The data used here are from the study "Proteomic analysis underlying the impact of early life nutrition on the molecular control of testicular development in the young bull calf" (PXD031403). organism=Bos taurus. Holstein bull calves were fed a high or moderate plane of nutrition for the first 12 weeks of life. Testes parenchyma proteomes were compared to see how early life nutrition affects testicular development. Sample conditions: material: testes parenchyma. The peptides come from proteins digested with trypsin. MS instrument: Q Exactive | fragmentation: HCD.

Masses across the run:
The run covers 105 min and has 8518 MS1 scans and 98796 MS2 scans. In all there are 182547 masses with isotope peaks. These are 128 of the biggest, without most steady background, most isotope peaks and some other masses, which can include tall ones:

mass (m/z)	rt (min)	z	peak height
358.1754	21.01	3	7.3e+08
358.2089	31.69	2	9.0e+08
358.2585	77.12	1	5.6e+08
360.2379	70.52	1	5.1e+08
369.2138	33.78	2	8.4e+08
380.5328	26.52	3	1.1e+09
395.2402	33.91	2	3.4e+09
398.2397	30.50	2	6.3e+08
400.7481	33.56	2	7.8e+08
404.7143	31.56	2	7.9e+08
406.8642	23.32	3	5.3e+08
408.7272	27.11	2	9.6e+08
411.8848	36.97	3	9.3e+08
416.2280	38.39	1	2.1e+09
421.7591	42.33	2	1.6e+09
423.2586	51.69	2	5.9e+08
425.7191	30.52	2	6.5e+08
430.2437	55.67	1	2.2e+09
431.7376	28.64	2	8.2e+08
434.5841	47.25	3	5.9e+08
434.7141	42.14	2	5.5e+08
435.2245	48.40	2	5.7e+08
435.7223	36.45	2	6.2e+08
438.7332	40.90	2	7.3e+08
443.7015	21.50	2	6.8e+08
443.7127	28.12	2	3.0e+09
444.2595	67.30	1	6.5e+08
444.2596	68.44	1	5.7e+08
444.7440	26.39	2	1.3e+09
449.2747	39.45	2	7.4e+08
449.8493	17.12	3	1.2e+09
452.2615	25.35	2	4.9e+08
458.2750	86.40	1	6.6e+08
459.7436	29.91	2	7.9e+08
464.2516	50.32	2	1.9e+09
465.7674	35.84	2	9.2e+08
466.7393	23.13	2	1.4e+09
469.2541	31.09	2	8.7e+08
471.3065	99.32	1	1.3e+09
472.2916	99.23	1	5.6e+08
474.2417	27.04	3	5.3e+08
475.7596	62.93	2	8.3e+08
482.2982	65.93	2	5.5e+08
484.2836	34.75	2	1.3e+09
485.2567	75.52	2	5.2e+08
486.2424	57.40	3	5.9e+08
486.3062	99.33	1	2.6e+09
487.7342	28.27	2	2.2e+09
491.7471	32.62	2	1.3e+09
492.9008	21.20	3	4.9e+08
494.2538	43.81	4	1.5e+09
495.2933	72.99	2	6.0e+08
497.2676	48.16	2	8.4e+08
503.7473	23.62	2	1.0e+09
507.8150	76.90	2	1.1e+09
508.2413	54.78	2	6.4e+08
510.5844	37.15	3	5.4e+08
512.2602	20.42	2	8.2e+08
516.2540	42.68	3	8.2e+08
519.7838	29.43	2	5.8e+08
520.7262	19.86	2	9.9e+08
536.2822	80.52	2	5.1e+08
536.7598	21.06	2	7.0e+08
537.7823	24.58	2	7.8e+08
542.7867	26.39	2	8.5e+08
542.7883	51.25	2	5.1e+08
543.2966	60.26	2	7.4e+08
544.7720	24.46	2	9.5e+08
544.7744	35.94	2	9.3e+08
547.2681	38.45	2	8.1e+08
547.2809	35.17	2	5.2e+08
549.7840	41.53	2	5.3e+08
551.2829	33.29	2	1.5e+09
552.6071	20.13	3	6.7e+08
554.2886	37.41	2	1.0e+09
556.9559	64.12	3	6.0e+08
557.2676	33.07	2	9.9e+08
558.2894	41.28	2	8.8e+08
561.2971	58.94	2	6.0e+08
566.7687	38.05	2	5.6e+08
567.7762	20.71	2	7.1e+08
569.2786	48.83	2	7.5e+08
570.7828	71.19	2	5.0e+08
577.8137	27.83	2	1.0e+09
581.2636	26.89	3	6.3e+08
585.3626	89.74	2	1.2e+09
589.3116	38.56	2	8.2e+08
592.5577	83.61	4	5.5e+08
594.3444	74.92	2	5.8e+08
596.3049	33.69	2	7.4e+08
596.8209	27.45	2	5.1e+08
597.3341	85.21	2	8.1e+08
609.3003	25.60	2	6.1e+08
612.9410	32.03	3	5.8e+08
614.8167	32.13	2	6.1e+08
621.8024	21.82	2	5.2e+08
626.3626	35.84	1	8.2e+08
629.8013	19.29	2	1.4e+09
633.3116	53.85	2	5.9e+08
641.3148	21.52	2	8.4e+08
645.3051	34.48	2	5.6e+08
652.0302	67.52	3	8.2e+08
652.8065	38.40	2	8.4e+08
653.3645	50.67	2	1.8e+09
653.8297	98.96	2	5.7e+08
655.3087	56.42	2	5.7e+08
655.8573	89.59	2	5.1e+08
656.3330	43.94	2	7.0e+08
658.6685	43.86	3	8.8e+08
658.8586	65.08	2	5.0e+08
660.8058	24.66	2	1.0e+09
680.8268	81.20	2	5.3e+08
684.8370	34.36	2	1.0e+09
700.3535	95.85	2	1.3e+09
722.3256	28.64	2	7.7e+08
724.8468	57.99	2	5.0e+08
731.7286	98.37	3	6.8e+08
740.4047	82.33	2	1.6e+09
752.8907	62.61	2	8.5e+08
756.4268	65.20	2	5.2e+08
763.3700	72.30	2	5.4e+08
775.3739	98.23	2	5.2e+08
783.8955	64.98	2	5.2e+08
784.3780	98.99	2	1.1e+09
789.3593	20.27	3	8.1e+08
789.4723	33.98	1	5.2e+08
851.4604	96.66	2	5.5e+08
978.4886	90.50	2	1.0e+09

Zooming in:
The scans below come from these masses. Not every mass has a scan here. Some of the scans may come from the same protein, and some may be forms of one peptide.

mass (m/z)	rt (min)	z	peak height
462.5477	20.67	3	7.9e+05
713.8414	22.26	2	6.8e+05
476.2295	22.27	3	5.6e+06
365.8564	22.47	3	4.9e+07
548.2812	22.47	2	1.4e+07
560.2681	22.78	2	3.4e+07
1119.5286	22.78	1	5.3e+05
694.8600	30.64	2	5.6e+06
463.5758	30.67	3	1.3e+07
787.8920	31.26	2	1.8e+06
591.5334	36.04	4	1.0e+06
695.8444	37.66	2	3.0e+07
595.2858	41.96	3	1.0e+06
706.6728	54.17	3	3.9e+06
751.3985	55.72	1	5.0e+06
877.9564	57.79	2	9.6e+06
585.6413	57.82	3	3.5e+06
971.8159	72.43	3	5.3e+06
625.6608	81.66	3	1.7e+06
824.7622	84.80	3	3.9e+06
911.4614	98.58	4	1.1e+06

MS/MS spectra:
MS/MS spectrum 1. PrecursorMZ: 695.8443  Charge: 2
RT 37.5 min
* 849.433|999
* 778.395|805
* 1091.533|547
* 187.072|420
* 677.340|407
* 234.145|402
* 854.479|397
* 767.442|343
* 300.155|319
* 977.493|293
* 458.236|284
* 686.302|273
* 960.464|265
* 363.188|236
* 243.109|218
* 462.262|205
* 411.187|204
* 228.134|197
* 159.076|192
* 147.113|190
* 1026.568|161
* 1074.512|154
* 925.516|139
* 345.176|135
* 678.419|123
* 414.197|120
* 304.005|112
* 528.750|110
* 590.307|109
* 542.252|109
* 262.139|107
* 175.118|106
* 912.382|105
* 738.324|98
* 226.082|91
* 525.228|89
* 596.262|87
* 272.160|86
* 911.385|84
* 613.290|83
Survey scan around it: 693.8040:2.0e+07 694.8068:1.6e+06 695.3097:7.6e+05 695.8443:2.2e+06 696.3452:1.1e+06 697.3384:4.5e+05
Peaks accounted for:
- y1 +K, 147.113
- y2 +S, 234.145
- y3 +E, 363.188
- y4 +V, 462.262
- y5 +Q, 590.307
- y6 +S, 677.340
- y7 +T, 778.395
- y8 +A, 849.433
- y9 +Q, 977.493
- y10 +N, 1091.533
- b2 +DA, 187.072
- b3 +L, 300.155
- b4 +N, 414.197
- b5 +Q, 542.252
- b6 +A, 613.290
- y3-H2O, 345.176
- y9-NH3, 960.464
- y10-NH3, 1074.512
- b5-NH3, 525.228
- b6-NH3, 596.262
- a2, 159.076
- a3, 272.160
- LN internal, 228.134
- NQ internal, 243.109
Top candidate: DALNQATSQVESK - 99%
Source protein: Ribosome binding protein 1 (RRBP1, F1MDC1)

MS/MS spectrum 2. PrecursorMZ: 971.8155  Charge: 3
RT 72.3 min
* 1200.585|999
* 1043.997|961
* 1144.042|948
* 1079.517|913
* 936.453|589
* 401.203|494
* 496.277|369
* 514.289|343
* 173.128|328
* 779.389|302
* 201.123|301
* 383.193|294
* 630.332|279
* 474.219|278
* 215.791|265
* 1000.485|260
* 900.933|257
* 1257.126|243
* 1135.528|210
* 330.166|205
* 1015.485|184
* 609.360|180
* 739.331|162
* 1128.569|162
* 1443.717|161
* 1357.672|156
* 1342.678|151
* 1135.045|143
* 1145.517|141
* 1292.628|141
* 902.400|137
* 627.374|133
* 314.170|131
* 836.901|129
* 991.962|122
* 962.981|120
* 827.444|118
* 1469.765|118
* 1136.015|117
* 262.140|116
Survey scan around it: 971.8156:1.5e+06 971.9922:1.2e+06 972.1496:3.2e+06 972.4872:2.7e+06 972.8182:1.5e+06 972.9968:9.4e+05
Peaks accounted for:
- y5, 630.332
- y14²⁺, 779.389
- y15²⁺ +D, 836.901
- y16²⁺ +Q, 900.933
- y17²⁺ +A, 936.453
- y18²⁺ +Q, 1000.485
- y19²⁺ +S, 1043.997
- y20²⁺ +A, 1079.517
- y21²⁺ +E, 1144.042
- y23²⁺ +LL, 1257.126
- y24²⁺ +A, 1292.628
- b2 +SI, 201.123
- b3 +E, 330.166
- b4 +A, 401.203
- b5 +L, 514.289
- b6 +L, 627.374
- b8 +EA, 827.444
- y18-NH3²⁺, 991.962
- y21-H2O²⁺, 1135.045
- y21-NH3²⁺, 1135.528
- b4-H2O, 383.193
- b5-H2O, 496.277
- b6-H2O, 609.360
- a2, 173.128
- IEA internal, 314.170
Top candidate: SIEALLEASQAQDAQASRVEADQQQAR - 99%
Source protein: Ribosome binding protein 1 (RRBP1, F1MDC1)
Further peaks fit a co-eluting peptide: VTEGLTDVILYHQPDDK, charge 2, m/z 971.99; its peaks: y2 262.140, y4 474.219, y7 902.400, y8 1015.485, y9 1128.569, y12 1443.717, b13 1469.765

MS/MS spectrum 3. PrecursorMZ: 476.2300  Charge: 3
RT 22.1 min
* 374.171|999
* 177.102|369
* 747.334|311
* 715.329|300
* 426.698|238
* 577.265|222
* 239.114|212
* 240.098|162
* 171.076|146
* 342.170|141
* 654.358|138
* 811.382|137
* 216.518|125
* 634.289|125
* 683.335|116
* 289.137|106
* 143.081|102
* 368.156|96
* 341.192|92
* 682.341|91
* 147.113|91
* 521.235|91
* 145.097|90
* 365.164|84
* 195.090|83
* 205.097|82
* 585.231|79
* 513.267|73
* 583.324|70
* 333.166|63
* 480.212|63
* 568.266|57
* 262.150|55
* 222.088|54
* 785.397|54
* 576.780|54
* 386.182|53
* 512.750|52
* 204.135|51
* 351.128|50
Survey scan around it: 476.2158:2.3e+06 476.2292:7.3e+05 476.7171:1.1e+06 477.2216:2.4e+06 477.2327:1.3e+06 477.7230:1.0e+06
Peaks accounted for:
- y1 +K, 147.113
- y2 +G, 204.135
- y3 +H, 341.192
- y5 +EL, 583.324
- y6 +A, 654.358
- y7 +M, 785.397
- y9-NH3²⁺, 512.750
- y10-NH3²⁺, 576.780
- b2-H2O, 240.098
- b3-H2O, 368.156
Top candidate: EQQQQMAELHGK - 99%
Source protein: Ribosome binding protein 1 (RRBP1, F1MDC1)

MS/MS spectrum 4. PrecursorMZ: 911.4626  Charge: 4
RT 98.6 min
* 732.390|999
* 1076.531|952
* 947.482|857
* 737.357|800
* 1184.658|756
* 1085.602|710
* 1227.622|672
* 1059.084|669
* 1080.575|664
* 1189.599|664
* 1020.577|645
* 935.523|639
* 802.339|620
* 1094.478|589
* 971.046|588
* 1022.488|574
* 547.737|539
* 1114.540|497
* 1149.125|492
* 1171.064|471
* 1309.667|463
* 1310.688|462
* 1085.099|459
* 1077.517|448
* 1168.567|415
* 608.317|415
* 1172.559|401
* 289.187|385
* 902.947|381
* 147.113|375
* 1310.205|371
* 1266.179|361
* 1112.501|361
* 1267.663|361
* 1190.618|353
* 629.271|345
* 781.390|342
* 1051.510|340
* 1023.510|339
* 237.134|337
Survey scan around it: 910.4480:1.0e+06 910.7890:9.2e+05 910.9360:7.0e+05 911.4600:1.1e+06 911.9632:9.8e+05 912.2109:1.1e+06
Peaks accounted for:
- y1 +K, 147.113
- y3 +AA, 289.187
- y7, 732.390
- y9 +SQ, 947.482
- y10 +E, 1076.531
- y11 +L, 1189.599
- y17²⁺, 935.523
- y18²⁺ +A, 971.046
- y19²⁺ +V, 1020.577
- y20²⁺ +E, 1085.099
- y21²⁺ +Q, 1149.125
- y22²⁺ +A, 1184.658
- y23²⁺ +Y, 1266.179
- b2 +HV, 237.134
- b7, 608.317
- b8 +E, 737.357
- b11 +C(+57.02)QS, 1112.501
- b15²⁺, 802.339
- b21²⁺, 1114.540
- b22²⁺ +L, 1171.064
- b23²⁺ +L, 1227.622
- b11-H2O, 1094.478
- b11-H2O²⁺, 547.737
- b12-H2O²⁺, 629.271
- y20²⁺ isotope, 1085.602
Top candidate: HVAAASAEC(+57.02)QSYAQEVAGLRQLLLESQSQLDAAK - 99%
Source protein: Ribosome binding protein 1 (RRBP1, F1MDC1)

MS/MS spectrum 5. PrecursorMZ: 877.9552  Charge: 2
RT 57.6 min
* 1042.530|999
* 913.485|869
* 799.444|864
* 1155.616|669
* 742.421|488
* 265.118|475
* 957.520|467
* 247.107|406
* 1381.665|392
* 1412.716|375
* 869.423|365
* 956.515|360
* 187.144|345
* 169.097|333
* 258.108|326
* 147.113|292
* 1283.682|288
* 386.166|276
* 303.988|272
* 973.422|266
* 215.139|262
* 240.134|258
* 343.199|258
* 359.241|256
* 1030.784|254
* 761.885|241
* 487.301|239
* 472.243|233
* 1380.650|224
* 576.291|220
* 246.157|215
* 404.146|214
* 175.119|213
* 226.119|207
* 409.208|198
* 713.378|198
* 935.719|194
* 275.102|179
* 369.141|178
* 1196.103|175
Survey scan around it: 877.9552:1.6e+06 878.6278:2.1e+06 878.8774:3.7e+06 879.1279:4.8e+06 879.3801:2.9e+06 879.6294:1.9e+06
Peaks accounted for:
- y1 +R, 175.119
- y2 +A, 246.157
- y3 +L, 359.241
- y4 +Q, 487.301
- y7 +PSA, 742.421
- y8 +G, 799.444
- y9 +N, 913.485
- y10 +E, 1042.530
- y11 +L, 1155.616
- y12 +Q, 1283.682
- y13 +E, 1412.716
- b2 +TL, 215.139
- b3 +Q, 343.199
- b4 +E, 472.243
- b6 +QL, 713.378
- y14-H2O²⁺, 761.885
- a2, 187.144
- QE internal, 258.108
- QEQ internal, 386.166
Top candidate: TLQEQLENGPSAQLAR - 99%
Source protein: Ribosome binding protein 1 (RRBP1, F1MDC1)

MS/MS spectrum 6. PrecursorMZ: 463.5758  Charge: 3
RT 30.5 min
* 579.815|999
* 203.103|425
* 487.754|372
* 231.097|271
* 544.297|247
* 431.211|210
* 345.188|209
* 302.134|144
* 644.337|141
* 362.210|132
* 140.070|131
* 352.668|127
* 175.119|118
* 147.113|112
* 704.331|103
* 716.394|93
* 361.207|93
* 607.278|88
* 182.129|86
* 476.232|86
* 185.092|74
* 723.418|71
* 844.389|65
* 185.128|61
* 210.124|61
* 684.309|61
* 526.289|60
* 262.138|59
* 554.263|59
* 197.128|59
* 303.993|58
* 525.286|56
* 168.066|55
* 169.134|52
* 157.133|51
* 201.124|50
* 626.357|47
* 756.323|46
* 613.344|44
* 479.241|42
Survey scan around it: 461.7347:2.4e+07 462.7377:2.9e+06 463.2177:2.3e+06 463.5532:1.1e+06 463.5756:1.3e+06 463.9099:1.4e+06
Peaks accounted for:
- y1 +R, 175.119
- y5²⁺, 345.188
- y7²⁺ +GD, 431.211
- y8²⁺ +L, 487.754
- y9²⁺ +L, 544.297
- y10²⁺ +A, 579.815
- y11²⁺ +E, 644.337
- b2 +TE, 231.097
- b3 +A, 302.134
- y7-NH3, 844.389
- y8-NH3²⁺, 479.241
- a2, 203.103
- AL-CO internal, 157.133
- AL internal, 185.128
Top candidate: TEALLGDEQTRR - 99%
Source protein: Ribosome binding protein 1 (RRBP1, F1MDC1)

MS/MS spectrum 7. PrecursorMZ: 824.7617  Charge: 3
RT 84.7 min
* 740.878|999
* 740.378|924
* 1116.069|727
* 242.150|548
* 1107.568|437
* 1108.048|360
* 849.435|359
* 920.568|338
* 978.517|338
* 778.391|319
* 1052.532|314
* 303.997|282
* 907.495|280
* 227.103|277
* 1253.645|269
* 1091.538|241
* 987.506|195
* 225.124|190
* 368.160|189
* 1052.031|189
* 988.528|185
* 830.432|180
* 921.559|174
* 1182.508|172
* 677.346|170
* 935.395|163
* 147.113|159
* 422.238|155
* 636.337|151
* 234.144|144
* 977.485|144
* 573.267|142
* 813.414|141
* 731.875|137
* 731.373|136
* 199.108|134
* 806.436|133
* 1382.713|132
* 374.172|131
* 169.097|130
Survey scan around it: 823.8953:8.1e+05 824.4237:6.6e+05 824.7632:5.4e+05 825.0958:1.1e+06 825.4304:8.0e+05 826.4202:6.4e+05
Compared with scan 1, this peptide measures about 1081.59 Da heavier. Shared peaks include scan 1's y1, y2, y6, y7, y8, y9 and y10.
Peaks accounted for:
- y1 +K, 147.113
- y2 +S, 234.144
- y6, 677.346
- y7 +T, 778.391
- y8 +A, 849.435
- y9 +Q, 977.485
- y10 +N, 1091.538
- y15²⁺, 830.432
- y18²⁺ +NSI, 987.506
- y19²⁺ +E, 1052.031
- y20²⁺ +Q, 1116.069
- b2 +LQ, 242.150
- b7, 813.414
- y18-H2O²⁺, 978.517
- y20-NH3²⁺, 1107.568
- b2-NH3, 225.124
- y19²⁺ isotope, 1052.532
Top candidate: LQQENSILRDALNQATSQVESK - 99%
Source protein: Ribosome binding protein 1 (RRBP1, F1MDC1)

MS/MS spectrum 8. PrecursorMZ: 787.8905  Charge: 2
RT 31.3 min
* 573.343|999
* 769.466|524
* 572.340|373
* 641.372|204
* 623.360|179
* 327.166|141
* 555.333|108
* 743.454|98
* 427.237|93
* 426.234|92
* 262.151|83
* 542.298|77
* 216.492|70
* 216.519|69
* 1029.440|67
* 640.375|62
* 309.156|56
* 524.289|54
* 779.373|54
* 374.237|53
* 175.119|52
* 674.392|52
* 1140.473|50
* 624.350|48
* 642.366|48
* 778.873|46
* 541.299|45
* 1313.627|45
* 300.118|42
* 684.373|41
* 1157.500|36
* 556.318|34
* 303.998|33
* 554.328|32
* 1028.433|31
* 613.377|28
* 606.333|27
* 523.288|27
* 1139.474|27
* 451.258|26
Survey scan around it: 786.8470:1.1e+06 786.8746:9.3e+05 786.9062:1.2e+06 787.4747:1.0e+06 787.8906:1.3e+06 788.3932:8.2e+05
Peaks accounted for:
- y1 +R, 175.119
- y2 +S, 262.151
- b6, 556.318
- b12, 1313.627
- precursor-H2O²⁺, 778.873
- precursor-NH3²⁺, 779.373
Top candidate: ARVSAAEEELQESR - 60% / another sequence or form - 40%
Source protein: Ribosome binding protein 1 (RRBP1, F1MDC1), if the peptide is right

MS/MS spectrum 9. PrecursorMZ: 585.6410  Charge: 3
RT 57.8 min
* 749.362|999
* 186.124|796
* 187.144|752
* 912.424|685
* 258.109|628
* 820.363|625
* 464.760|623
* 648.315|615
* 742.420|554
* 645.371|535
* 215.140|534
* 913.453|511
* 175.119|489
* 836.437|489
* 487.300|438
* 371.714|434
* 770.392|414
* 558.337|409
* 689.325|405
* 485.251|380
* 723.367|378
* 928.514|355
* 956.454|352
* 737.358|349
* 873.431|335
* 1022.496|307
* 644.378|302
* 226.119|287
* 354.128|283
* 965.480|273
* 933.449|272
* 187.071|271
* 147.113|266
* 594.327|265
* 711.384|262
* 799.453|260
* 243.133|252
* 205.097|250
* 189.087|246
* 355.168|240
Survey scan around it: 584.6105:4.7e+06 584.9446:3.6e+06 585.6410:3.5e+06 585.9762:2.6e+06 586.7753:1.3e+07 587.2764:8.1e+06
Same neutral mass as scan 5, at another charge and at about the same time. The peaks in common include that scan's b2, y1, y4 and y7.
Peaks accounted for:
- y1 +R, 175.119
- y4 +QLA, 487.300
- y5 +A, 558.337
- y6 +S, 645.371
- y7 +P, 742.420
- y7²⁺, 371.714
- b2 +TL, 215.140
- a2, 187.144
Top candidate: TLQEQLENGPSAQLAR - 90%
Source protein: Ribosome binding protein 1 (RRBP1, F1MDC1)
Further peaks fit a co-eluting peptide: AGEYTYYFR, charge 2, m/z 585.27; its peaks: b3 258.109, y3 485.251, y4 648.315, y5 749.362, y6 912.424

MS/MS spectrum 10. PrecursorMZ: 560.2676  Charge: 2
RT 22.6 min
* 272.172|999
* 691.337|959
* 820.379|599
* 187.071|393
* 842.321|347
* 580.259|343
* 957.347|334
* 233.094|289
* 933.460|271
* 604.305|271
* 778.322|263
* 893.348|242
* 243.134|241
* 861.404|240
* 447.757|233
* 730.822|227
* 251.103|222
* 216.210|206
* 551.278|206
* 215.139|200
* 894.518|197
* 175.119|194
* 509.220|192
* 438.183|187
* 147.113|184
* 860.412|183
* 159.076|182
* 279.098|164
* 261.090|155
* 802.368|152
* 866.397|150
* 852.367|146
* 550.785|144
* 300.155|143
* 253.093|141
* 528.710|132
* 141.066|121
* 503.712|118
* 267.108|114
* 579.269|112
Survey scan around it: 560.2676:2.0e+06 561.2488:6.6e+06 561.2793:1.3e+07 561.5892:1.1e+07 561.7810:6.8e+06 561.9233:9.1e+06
Peaks accounted for:
- y1 +R, 175.119
- y5, 604.305
- y6 +S, 691.337
- y7 +E, 820.379
- y8 +L, 933.460
- b2 +GE, 187.071
- b3 +L, 300.155
- y7-H2O, 802.368
- a2, 159.076
Top candidate: GELESSDQVR - 99%
Source protein: Ribosome binding protein 1 (RRBP1, F1MDC1)
Further peaks fit a co-eluting peptide: YDDM(+15.99)AAC(+57.02)MK, charge 2, m/z 560.71; its peaks: y1 147.113, b2 279.098, y3 438.183, y4 509.220, y5 580.259, y7 842.321, y8 957.347

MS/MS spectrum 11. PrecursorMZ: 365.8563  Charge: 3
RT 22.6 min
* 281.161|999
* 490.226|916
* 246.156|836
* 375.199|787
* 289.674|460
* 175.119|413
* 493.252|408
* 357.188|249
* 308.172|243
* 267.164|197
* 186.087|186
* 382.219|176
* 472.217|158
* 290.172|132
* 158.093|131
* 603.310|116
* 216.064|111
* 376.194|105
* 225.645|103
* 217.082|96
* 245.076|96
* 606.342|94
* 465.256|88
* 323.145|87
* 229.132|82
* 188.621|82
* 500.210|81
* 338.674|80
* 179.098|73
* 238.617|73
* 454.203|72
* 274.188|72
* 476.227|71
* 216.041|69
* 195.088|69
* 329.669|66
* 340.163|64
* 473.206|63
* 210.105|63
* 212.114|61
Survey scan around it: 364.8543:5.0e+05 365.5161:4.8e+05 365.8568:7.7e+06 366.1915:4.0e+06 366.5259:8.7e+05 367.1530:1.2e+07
Peaks accounted for:
- y1 +R, 175.119
- y2 +A, 246.156
- y3 +E, 375.199
- y4 +D, 490.226
- y5 +L, 603.310
- b3 +GLH, 308.172
- b5 +GQ, 493.252
- b6 +L, 606.342
- y1-NH3, 158.093
- y2-NH3, 229.132
- y3-H2O, 357.188
- y3-H2O²⁺, 179.098
- y4-H2O, 472.217
- b5-NH3, 476.227
- b5-NH3²⁺, 238.617
- a5, 465.256
- GQ internal, 186.087
- HG internal, 195.088
- DE-CO internal, 217.082
- DE internal, 245.076
- HGQ internal, 323.145
Top candidate: GLHGQLDEAR - 99%
Source protein: Ribosome binding protein 1 (RRBP1, F1MDC1)

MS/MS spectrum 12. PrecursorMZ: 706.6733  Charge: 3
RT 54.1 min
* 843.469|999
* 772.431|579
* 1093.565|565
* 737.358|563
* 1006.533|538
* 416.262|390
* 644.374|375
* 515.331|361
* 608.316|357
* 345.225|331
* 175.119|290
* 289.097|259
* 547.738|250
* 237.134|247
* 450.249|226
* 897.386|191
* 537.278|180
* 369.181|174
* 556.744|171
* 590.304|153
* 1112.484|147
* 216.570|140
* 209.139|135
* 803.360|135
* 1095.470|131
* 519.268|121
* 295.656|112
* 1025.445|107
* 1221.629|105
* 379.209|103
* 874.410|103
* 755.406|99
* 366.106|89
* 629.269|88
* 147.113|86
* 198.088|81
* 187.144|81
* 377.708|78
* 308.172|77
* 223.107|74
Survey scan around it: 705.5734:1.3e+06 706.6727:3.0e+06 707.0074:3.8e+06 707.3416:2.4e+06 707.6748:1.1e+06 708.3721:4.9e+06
Against scan 4, this peptide measures about 1524.82 Da lighter. Shared peaks include scan 4's b2, b7, b8 and b11.
Peaks accounted for:
- y1 +R, 175.119
- y3 +GL, 345.225
- y4 +A, 416.262
- y5 +V, 515.331
- y6 +E, 644.374
- y7 +Q, 772.431
- y8 +A, 843.469
- y9 +Y, 1006.533
- y10 +S, 1093.565
- y11 +Q, 1221.629
- b2 +HV, 237.134
- b3 +A, 308.172
- b4 +A, 379.209
- b5 +A, 450.249
- b6 +S, 537.278
- b7 +A, 608.316
- b8 +E, 737.358
- b8²⁺, 369.181
- b9 +C(+57.02), 897.386
- b10 +Q, 1025.445
- b11 +S, 1112.484
- b11²⁺, 556.744
- y7-NH3, 755.406
- b6-H2O, 519.268
- b7-H2O, 590.304
- b7-H2O²⁺, 295.656
- b11-H2O²⁺, 547.738
- b12-H2O²⁺, 629.269
- a2, 209.139
- C(+57.02)Q internal, 289.097
Top candidate: HVAAASAEC(+57.02)QSYAQEVAGLR - 99%
Source protein: Ribosome binding protein 1 (RRBP1, F1MDC1)

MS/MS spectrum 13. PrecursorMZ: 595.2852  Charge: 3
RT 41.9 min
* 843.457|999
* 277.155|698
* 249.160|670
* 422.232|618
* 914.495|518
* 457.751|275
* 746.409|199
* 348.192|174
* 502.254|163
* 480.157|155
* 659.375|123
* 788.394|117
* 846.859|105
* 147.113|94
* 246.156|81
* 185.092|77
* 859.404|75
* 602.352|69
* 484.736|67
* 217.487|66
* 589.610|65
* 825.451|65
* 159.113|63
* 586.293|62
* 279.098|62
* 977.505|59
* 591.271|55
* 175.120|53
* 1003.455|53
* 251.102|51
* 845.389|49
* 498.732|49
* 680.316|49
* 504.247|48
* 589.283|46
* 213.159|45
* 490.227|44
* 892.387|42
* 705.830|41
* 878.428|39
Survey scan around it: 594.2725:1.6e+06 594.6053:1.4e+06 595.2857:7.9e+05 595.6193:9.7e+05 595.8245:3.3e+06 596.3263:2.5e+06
Peaks accounted for: -
Top candidate: no reliable match

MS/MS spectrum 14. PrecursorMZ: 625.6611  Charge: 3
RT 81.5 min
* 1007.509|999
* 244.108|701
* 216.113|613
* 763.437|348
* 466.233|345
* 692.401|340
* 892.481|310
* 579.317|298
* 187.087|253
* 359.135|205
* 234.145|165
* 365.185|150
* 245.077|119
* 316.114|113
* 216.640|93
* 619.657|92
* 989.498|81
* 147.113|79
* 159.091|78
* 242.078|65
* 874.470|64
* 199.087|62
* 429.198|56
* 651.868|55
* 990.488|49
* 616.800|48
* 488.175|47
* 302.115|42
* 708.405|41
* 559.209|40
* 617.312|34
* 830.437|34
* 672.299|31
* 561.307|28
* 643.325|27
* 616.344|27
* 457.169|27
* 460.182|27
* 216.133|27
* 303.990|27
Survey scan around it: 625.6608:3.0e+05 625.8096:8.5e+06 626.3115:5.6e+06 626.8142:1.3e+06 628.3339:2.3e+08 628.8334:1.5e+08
Peaks accounted for:
- y1 +K, 147.113
- y10²⁺, 616.344
- y11²⁺ +A, 651.868
- y12²⁺ +L, 708.405
- y14²⁺ +DE, 830.437
- precursor-H2O³⁺, 619.657
Top candidate: QSDELALVRQQLSEMK - 90%
Source protein: Ribosome binding protein 1 (RRBP1, F1MDC1)
Further peaks fit a co-eluting peptide: GWDEALLTMSK, charge 2, m/z 625.81; its peaks: y2 234.145, b2 244.108, b3 359.135, y3 365.185, y4 466.233, b4 488.175, y5 579.317, b6 672.299, y6 692.401, y7 763.437, y8 892.481, y9 1007.509

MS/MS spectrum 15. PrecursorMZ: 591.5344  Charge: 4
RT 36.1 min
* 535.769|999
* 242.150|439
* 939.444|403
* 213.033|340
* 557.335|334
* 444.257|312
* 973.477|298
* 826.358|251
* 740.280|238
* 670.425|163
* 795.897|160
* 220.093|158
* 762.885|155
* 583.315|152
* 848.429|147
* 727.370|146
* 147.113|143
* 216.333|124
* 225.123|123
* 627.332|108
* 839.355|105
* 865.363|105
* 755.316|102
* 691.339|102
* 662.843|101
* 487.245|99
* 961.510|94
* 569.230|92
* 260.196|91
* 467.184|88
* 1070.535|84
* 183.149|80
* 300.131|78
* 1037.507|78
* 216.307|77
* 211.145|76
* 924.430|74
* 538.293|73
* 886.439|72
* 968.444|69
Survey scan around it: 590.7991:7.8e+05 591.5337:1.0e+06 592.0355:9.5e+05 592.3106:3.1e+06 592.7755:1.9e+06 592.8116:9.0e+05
Peaks accounted for:
- y1 +K, 147.113
- y2 +L, 260.196
- y5 +PAE, 557.335
- y11²⁺, 627.332
- y12²⁺ +A, 662.843
- y13²⁺ +E, 727.370
- y14²⁺ +A, 762.885
- b7, 740.280
- b8 +V, 839.355
Top candidate: SHVEDGDVAEAPRAEQDPAELK - 90%
Source protein: Ribosome binding protein 1 (RRBP1, F1MDC1)

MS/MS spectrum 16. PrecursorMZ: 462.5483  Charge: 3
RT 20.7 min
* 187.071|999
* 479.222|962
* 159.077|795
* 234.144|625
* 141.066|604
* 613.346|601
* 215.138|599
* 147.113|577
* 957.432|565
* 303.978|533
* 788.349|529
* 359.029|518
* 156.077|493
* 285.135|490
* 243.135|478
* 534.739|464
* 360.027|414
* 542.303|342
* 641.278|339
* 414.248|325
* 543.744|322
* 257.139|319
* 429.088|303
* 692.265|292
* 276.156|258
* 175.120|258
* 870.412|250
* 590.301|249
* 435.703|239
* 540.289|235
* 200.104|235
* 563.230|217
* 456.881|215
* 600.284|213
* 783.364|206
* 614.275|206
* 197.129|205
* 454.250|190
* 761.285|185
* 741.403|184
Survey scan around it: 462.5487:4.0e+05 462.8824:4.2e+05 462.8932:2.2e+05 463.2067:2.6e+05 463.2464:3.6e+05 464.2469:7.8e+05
Against scan 10, the neutral mass is about 266.10 Da heavier. Recurring here: that scan's b2. Shifted by that mass: that scan's y5 to 870.412 (y7 here), y6 to 957.432 (y8 here).
Peaks accounted for:
- y1 +H, 156.077
- y4 +VRE, 540.289
- y6 +DQ, 783.364
- y7 +S, 870.412
- y7²⁺, 435.703
- y8 +S, 957.432
- y8²⁺, 479.222
- y9²⁺ +E, 543.744
- y10²⁺ +L, 600.284
- b2 +GE, 187.071
- y9-H2O²⁺, 534.739
- a2, 159.077
Top candidate: GELESSDQVREH - 99%
Source protein: Ribosome binding protein 1 (RRBP1, F1MDC1)

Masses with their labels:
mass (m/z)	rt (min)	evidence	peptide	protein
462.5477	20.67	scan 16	GELESSDQVREH	RRBP1
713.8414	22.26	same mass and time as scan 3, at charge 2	EQQQQMAELHGK	RRBP1
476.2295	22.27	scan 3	EQQQQMAELHGK	RRBP1
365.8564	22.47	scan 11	GLHGQLDEAR	RRBP1
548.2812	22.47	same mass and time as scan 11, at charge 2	GLHGQLDEAR	RRBP1
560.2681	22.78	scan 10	GELESSDQVR	RRBP1
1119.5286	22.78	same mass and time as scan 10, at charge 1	GELESSDQVR	RRBP1
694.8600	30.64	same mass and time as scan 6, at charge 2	TEALLGDEQTRR	RRBP1
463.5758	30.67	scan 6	TEALLGDEQTRR	RRBP1
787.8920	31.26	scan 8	ARVSAAEEELQESR (uncertain)	RRBP1, if the peptide is right
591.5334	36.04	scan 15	SHVEDGDVAEAPRAEQDPAELK	RRBP1
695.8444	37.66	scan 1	DALNQATSQVESK	RRBP1
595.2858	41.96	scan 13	unassigned	-
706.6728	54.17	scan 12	HVAAASAEC(+57.02)QSYAQEVAGLR	RRBP1
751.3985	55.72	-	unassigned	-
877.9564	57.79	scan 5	TLQEQLENGPSAQLAR	RRBP1
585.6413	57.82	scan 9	TLQEQLENGPSAQLAR	RRBP1
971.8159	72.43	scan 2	SIEALLEASQAQDAQASRVEADQQQAR	RRBP1
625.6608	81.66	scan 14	QSDELALVRQQLSEMK	RRBP1
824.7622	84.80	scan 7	LQQENSILRDALNQATSQVESK	RRBP1
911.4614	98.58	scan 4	HVAAASAEC(+57.02)QSYAQEVAGLRQLLLESQSQLDAAK	RRBP1

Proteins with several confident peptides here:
- Scans 1, 2, 3, 4, 5, 6, 7, 9, 10, 11, 12, 14, 15 and 16: 13 peptides of Ribosome binding protein 1 (RRBP1, F1MDC1). These scans cover residues 934-971, 1062-1073, 1090-1099, 1111-1137, 1335-1346, 1357-1390, 1396-1433 and 1439-1450 of its 1551 residues. Scan 8 may belong here too.